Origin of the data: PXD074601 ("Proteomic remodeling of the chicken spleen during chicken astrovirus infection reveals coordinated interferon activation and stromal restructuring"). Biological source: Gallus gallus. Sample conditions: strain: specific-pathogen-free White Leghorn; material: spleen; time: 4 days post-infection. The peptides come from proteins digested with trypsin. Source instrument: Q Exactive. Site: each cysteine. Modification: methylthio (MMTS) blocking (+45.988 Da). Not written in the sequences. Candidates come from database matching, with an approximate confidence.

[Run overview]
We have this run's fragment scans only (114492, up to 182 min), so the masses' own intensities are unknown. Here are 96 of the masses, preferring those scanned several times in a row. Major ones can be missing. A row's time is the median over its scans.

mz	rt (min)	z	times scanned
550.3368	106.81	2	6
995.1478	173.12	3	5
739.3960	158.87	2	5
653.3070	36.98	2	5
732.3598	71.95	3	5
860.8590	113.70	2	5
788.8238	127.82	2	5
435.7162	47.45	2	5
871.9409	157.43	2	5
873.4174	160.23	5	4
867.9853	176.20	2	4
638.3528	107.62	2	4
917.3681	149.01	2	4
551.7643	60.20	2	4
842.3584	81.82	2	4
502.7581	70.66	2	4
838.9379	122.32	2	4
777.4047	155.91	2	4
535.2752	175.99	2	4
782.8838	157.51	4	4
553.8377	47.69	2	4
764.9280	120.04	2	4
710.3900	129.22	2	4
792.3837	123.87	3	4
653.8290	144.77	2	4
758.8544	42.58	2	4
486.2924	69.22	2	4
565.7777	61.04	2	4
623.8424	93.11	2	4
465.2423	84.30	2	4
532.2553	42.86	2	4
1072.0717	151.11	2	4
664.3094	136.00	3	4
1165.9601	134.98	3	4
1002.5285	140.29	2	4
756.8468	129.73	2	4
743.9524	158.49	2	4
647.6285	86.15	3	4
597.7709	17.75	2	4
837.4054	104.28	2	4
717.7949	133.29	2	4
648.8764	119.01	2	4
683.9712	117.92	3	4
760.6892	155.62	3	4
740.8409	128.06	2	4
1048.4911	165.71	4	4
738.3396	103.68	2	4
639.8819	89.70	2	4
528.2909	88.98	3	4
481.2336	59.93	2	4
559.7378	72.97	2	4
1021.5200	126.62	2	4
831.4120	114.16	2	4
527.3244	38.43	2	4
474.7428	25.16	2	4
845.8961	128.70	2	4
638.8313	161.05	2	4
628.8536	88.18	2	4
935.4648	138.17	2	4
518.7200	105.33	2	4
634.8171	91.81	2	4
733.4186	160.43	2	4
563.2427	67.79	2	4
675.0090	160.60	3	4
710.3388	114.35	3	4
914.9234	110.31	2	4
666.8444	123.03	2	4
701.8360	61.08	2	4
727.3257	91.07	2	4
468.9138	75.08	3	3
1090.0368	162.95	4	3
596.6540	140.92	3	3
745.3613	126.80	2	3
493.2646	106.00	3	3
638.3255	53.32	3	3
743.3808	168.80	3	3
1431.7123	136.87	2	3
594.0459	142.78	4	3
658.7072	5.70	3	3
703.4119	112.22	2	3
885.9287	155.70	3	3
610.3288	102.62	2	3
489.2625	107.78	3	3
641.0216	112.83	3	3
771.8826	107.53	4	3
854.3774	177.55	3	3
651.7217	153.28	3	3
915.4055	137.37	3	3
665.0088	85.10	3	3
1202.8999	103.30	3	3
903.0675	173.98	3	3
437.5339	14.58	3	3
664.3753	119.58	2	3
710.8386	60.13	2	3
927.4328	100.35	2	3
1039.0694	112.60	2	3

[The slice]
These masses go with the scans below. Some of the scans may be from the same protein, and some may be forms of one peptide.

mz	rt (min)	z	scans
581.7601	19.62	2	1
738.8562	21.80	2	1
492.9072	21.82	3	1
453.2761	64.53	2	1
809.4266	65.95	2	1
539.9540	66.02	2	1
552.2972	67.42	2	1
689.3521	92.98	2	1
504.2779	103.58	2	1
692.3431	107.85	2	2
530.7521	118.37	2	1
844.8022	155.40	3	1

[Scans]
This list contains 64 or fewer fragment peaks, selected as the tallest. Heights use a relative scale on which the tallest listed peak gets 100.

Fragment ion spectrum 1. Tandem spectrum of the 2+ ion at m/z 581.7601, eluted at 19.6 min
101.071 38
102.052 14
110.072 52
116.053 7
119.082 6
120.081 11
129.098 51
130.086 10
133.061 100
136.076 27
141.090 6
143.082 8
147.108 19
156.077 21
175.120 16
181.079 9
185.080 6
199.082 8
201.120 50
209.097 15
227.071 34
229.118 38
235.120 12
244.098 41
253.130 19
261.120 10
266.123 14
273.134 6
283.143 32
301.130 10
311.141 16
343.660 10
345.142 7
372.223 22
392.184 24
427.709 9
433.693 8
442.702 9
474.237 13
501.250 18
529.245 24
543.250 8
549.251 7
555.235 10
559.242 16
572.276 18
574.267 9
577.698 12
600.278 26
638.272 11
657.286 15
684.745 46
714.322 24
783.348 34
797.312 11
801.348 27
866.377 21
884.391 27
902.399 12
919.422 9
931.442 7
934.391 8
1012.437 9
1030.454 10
Proposed sequence: VEYHAGGSTQN [99%]
From: Adenosine kinase (ADK, A0A8V0ZQ37)
Annotated peaks: imm(Q) = 101.071, imm(H) = 110.072, y1 = 133.061, imm(Y) = 136.076, a2 = 201.120, b2 = 229.118, y2 = 261.120, int(HAG) = 266.123, int(YH-CO) = 273.134, int(YH) = 301.130, y3-NH3 = 345.142, b3 = 392.184, b9-H2O(2+) = 442.702, b4 = 529.245, b5 = 600.278, b6 = 657.286, b7 = 714.322, b8-H2O = 783.348, b8 = 801.348, b9-H2O = 884.391, b9 = 902.399, y9 = 934.391, b10-H2O = 1012.437, b10 = 1030.454

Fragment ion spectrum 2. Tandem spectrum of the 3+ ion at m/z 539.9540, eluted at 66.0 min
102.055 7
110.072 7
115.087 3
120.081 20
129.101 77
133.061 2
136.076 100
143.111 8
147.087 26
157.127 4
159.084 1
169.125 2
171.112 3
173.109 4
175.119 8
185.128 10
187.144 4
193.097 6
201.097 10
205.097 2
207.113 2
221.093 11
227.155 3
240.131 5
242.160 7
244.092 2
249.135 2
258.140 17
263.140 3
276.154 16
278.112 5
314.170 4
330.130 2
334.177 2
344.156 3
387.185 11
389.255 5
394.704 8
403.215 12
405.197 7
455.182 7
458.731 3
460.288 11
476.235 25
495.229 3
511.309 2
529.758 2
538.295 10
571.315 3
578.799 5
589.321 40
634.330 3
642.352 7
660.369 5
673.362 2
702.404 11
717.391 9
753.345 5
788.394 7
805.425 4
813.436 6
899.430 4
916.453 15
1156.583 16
Proposed sequence: YGLKPNDQILAEEK [99%]
From: Adenosine kinase (ADK, A0A8V0ZQ37)
Annotated peaks: imm(E) = 102.055, y1-H2O = 129.101, imm(Y) = 136.076, int(GL) = 171.112, int(LA) = 185.128, a2 = 193.097, b2 = 221.093, int(DQ) = 244.092, y2-H2O = 258.140, y2 = 276.154, int(LAE) = 314.170, int(AEE) = 330.130, b3 = 334.177, y3-H2O = 387.185, b7(2+) = 394.704, y3 = 405.197, b8(2+) = 458.731, y4 = 476.235, y5-H2O = 571.315, y10(2+) = 578.799, y5 = 589.321, y11-NH3(2+) = 634.330, b6 = 673.362, y6 = 702.404, b7 = 788.394, y7-NH3 = 813.436, b8-NH3 = 899.430, b8 = 916.453, y10 = 1156.583

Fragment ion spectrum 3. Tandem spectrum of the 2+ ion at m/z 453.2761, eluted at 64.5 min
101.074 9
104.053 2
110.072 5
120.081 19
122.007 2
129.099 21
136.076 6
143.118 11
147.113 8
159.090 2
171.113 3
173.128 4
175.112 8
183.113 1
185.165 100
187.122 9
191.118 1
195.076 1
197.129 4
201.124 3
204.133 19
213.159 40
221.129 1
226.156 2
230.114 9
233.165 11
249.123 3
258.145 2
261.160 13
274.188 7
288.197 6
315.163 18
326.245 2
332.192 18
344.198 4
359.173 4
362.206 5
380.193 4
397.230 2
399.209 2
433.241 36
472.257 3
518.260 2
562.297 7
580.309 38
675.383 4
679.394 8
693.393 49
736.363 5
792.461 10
Proposed sequence: IVIFTQGK [99%]
From: Adenosine kinase (ADK, A0A8V0ZQ37)
Annotated peaks: imm(F) = 120.081, y1 = 147.113, a2 = 185.165, y2 = 204.133, b2 = 213.159, int(FT-CO) = 221.129, int(TQ) = 230.114, int(IF-CO) = 233.165, int(FT) = 249.123, int(IF) = 261.160, y3-NH3 = 315.163, b3 = 326.245, y3 = 332.192, int(IFT-H2O) = 344.198, int(IFT) = 362.206, y4 = 433.241, y5-H2O = 562.297, y5 = 580.309, y6-H2O = 675.383, y6 = 693.393, y7 = 792.461

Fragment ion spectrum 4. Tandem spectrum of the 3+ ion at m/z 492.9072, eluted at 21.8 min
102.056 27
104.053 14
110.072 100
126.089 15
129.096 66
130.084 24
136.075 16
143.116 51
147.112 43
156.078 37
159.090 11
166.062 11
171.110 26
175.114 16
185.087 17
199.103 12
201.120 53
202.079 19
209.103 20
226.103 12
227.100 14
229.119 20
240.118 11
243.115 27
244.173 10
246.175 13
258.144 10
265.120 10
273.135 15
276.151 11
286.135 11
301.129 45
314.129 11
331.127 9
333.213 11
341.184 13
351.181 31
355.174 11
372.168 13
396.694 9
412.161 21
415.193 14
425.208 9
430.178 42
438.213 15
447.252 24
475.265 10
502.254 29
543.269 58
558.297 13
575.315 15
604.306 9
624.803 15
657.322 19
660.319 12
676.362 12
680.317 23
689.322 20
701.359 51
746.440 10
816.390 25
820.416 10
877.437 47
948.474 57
Against scan 1, the neutral mass is about 314.19 Da heavier. Shared peaks include that scan's b2. Moved by the same mass: that scan's y1 to 447.252 (y4 here), y2 to 575.315 (y5 here).
Proposed sequence: VEYHAGGSTQNSVK [99%]
From: Adenosine kinase (ADK, A0A8V0ZQ37)
Annotated peaks: imm(E) = 102.056, imm(H) = 110.072, y1-NH3 = 130.084, imm(Y) = 136.075, y1 = 147.112, b2 = 229.119, y3 = 333.213, int(YHA) = 372.168, y4 = 447.252, y11(2+) = 543.269, y5 = 575.315, y12(2+) = 624.803, y6 = 676.362, y13-H2O(2+) = 680.317, y13(2+) = 689.322, y8 = 820.416, y9 = 877.437, y10 = 948.474

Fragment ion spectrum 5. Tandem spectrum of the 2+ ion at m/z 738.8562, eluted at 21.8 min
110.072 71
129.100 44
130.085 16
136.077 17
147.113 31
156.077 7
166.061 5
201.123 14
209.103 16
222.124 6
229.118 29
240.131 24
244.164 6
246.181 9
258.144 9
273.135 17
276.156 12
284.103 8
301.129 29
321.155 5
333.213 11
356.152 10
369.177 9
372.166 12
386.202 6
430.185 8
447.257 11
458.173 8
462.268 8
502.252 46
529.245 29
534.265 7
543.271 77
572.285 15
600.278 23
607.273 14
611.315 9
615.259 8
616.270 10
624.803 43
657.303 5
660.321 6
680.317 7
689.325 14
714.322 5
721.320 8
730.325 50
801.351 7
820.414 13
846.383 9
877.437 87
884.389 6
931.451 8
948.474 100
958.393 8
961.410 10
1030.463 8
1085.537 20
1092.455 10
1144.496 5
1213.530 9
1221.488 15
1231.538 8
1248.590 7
Same neutral mass as scan 4, at another charge and at about the same time. The peaks in common include that scan's y3, y4, y8, y9, y10, y11(2+), y12(2+) and y13(2+).
Proposed sequence: VEYHAGGSTQNSVK [99%]
From: Adenosine kinase (ADK, A0A8V0ZQ37)
Annotated peaks: imm(H) = 110.072, y1-NH3 = 130.085, imm(Y) = 136.077, y1 = 147.113, a2 = 201.123, int(HA) = 209.103, b2 = 229.118, y2 = 246.181, int(YH-CO) = 273.135, int(YH) = 301.129, y3 = 333.213, int(YHA) = 372.166, y4 = 447.257, b4 = 529.245, y11-H2O(2+) = 534.265, y11(2+) = 543.271, a5 = 572.285, b5 = 600.278, b12(2+) = 616.270, y12(2+) = 624.803, b6 = 657.303, y13-H2O(2+) = 680.317, y13(2+) = 689.325, b7 = 714.322, b8 = 801.351, y8 = 820.414, y9 = 877.437, b9-H2O = 884.389, y10-NH3 = 931.451, y10 = 948.474, b10 = 1030.463, y11 = 1085.537, b11 = 1144.496, b12-H2O = 1213.530, b12 = 1231.538, y12 = 1248.590

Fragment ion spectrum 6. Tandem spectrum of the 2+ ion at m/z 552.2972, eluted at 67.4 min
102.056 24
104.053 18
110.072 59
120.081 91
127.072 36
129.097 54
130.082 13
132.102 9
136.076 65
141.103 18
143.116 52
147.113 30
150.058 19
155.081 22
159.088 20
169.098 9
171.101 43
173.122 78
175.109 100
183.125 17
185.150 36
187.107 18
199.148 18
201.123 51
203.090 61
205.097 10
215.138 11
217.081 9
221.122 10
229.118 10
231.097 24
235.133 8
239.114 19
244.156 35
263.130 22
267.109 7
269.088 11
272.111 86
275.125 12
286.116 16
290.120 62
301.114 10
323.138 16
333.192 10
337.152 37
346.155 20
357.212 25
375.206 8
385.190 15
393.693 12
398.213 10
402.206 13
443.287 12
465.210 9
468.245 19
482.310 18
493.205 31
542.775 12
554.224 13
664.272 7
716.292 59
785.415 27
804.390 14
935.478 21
Proposed sequence: unidentified

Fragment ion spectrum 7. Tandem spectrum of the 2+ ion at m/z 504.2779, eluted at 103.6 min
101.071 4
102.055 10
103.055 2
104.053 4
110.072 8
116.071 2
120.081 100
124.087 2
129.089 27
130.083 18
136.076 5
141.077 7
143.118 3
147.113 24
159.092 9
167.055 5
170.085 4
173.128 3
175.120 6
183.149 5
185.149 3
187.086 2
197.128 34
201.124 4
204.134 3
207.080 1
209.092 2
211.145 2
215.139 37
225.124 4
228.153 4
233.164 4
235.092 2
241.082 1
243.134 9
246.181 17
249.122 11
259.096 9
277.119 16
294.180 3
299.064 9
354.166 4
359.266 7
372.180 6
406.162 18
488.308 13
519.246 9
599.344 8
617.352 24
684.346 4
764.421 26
Proposed sequence: ELFEELVK as its M+1 isotope [99%]
From: Adenosine kinase (ADK, A0A8V0ZQ37)
Annotated peaks: a1 = 102.055, imm(F) = 120.081, y1 = 147.113, a2 = 215.139, b2-H2O = 225.124, b2 = 243.134, y2 = 246.181, int(FE-CO) = 249.122, int(FE) = 277.119, int(EEL-H2O) = 354.166, y3 = 359.266, int(EEL) = 372.180, int(FEE) = 406.162, y4 = 488.308, b4 = 519.246, y5-H2O = 599.344, y5 = 617.352, y6 = 764.421

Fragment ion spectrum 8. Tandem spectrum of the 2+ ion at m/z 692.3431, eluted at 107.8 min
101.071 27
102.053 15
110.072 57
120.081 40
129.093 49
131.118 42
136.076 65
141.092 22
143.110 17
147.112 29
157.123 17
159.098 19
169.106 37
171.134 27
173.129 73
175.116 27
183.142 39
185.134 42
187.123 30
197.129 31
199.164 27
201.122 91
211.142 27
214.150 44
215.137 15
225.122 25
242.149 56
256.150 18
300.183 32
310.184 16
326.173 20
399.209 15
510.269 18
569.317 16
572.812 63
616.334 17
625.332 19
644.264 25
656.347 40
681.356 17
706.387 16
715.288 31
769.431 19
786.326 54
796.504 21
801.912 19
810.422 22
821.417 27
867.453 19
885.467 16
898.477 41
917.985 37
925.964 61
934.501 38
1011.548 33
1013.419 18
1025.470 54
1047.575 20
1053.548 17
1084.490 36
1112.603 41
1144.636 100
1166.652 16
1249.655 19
Proposed sequence: SLVANLAAANCYK [99%]
From: Adenosine kinase (ADK, A0A8V0ZQ37)
Annotated peaks: imm(Y) = 136.076, y1 = 147.112, a2 = 173.129, b2 = 201.122, y6 = 715.288, y7 = 786.326, y10 = 1084.490

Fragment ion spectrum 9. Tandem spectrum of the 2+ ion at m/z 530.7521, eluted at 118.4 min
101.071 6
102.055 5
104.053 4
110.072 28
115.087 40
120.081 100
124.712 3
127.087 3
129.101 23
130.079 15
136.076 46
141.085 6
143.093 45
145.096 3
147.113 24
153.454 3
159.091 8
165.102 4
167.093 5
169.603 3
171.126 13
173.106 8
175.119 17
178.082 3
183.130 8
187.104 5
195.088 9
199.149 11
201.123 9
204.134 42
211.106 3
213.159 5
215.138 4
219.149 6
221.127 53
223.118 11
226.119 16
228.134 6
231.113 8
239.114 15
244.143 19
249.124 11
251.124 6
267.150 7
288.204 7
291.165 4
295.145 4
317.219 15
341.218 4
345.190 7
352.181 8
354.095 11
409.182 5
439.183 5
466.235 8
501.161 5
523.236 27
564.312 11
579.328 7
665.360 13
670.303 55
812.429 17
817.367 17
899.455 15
Proposed sequence: AATFFGCIGK [90%]
From: Adenosine kinase (ADK, A0A8V0ZQ37)
Annotated peaks: a2 = 115.087, imm(F) = 120.081, y1-H2O = 129.101, y1 = 147.113, y2-NH3 = 187.104, y2 = 204.134, b3-H2O = 226.119, y3 = 317.219, int(FGC) = 354.095, int(FFGC) = 501.161, y5 = 523.236, y6 = 670.303, y7 = 817.367

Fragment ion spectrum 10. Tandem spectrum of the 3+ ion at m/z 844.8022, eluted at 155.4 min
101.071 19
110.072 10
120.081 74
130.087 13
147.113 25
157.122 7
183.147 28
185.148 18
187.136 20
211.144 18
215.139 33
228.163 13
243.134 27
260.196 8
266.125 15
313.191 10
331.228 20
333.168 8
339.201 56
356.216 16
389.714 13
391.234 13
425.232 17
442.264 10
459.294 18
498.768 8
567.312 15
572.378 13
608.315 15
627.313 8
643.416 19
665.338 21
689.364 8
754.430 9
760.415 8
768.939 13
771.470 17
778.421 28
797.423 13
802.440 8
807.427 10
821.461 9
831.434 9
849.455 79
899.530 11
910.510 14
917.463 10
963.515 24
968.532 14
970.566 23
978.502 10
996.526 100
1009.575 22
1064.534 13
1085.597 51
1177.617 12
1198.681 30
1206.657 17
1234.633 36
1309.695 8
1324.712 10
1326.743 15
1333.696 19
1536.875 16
Proposed sequence: HQTLQGLAFPLQLDAQQAIQALK [99%]
From: a variant or close relative of Twinfilin-2 (TWF2, Q5ZM35)
Annotated peaks: imm(Q) = 101.071, imm(H) = 110.072, imm(F) = 120.081, y1-NH3 = 130.087, y1 = 147.113, int(PL-CO) = 183.147, int(PL) = 211.144, int(TL) = 215.139, y2 = 260.196, b2 = 266.125, y3 = 331.228, b6(2+) = 333.168, int(PLQ) = 339.201, b7(2+) = 389.714, b8(2+) = 425.232, y4-NH3 = 442.264, y4 = 459.294, b9(2+) = 498.768, int(PLQLD) = 567.312, y5 = 572.378, b5 = 608.315, y6 = 643.416, b6 = 665.338, b7-H2O = 760.415, y14(2+) = 768.939, y7 = 771.470, b7 = 778.421, a8 = 821.461, b8-H2O = 831.434, b8 = 849.455, y8 = 899.530, a9 = 968.532, y9 = 970.566, b9-H2O = 978.502, b9 = 996.526, y10 = 1085.597, y11 = 1198.681, b11 = 1206.657, y12-NH3 = 1309.695, y12 = 1326.743, y14 = 1536.875

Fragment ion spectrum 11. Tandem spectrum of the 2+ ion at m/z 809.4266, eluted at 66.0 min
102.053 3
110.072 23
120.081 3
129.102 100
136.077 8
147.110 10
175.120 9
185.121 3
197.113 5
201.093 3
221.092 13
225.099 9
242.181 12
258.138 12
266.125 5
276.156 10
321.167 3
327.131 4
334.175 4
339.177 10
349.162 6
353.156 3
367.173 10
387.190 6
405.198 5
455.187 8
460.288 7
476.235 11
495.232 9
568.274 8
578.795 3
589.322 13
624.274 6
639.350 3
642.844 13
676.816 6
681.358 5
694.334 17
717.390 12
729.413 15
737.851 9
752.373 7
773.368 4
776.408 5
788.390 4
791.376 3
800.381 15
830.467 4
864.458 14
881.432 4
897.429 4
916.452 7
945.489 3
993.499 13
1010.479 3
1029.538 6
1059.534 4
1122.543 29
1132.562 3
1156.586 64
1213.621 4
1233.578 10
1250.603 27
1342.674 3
The same neutral mass as scan 2, at another charge and at about the same time. The peaks in common include that scan's b7, b8, y2, y3, y4, y5, y10 and y10(2+).
Proposed sequence: YGLKPNDQILAEEK [99%]
From: Adenosine kinase (ADK, A0A8V0ZQ37)
Annotated peaks: y1-H2O = 129.102, imm(Y) = 136.077, y1 = 147.110, b2 = 221.092, y2 = 276.156, int(PND) = 327.131, b3 = 334.175, y3-H2O = 387.190, y3 = 405.198, int(PNDQ) = 455.187, y4 = 476.235, int(PNDQI) = 568.274, y10(2+) = 578.795, y5 = 589.322, y11(2+) = 642.844, int(PNDQIL) = 681.358, b7 = 788.390, y7 = 830.467, b8 = 916.452, y8 = 945.489, b9 = 1029.538, y9 = 1059.534, y10 = 1156.586
Likely interfering peptide: AASHQEEFGAEALTR (2+), giving y1 = 175.120, b4 = 367.173, y4 = 460.288, b5 = 495.232, b6 = 624.274, y7 = 717.390, y8 = 864.458, y9 = 993.499, y10 = 1122.543, y11 = 1250.603

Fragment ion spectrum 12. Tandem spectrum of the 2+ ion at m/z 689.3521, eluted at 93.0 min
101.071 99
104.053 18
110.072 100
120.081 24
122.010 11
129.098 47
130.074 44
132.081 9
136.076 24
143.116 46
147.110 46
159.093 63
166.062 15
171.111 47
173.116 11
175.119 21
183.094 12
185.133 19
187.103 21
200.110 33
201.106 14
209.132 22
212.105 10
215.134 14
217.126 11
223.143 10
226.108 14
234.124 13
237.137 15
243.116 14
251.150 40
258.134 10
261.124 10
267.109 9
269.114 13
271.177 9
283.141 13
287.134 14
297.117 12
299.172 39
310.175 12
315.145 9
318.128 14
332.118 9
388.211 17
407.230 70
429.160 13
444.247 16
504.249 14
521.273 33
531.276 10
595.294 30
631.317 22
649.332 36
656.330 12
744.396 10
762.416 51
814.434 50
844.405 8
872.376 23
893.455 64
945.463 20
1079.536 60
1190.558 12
Proposed sequence: VAQWMIQNPYK [99%]
From: Adenosine kinase (ADK, A0A8V0ZQ37)
Annotated peaks: imm(Q) = 101.071, imm(M) = 104.053, imm(Y) = 136.076, a2 = 143.116, y1 = 147.110, imm(W) = 159.093, b2 = 171.111, int(NP) = 212.105, int(PY) = 261.124, a3 = 271.177, b3 = 299.172, y2 = 310.175, int(QW) = 315.145, int(WM) = 318.128, y3 = 407.230, y4-NH3 = 504.249, y4 = 521.273, y5 = 649.332, y6 = 762.416, y7 = 893.455, y8 = 1079.536, y9-NH3 = 1190.558

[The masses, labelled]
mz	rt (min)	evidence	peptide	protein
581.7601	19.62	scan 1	VEYHAGGSTQN	ADK
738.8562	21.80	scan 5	VEYHAGGSTQNSVK	ADK
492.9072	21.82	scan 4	VEYHAGGSTQNSVK	ADK
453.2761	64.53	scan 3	IVIFTQGK	ADK
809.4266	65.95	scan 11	YGLKPNDQILAEEK	ADK
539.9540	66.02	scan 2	YGLKPNDQILAEEK	ADK
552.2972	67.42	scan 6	no label	-
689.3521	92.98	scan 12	VAQWMIQNPYK	ADK
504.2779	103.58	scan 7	ELFEELVK as its M+1 isotope	ADK
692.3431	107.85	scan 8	SLVANLAAANCYK	ADK
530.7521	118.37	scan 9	AATFFGCIGK	ADK
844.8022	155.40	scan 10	HQTLQGLAFPLQLDAQQAIQALK	a variant or close relative of TWF2

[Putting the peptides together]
- Scans 1, 2, 3, 4, 5, 7, 8, 9, 11 and 12: 8 peptides of Adenosine kinase (ADK, A0A8V0ZQ37). These scans cover residues 45-58, 61-68, 72-106, 147-159 and 275-282 of its 373 residues.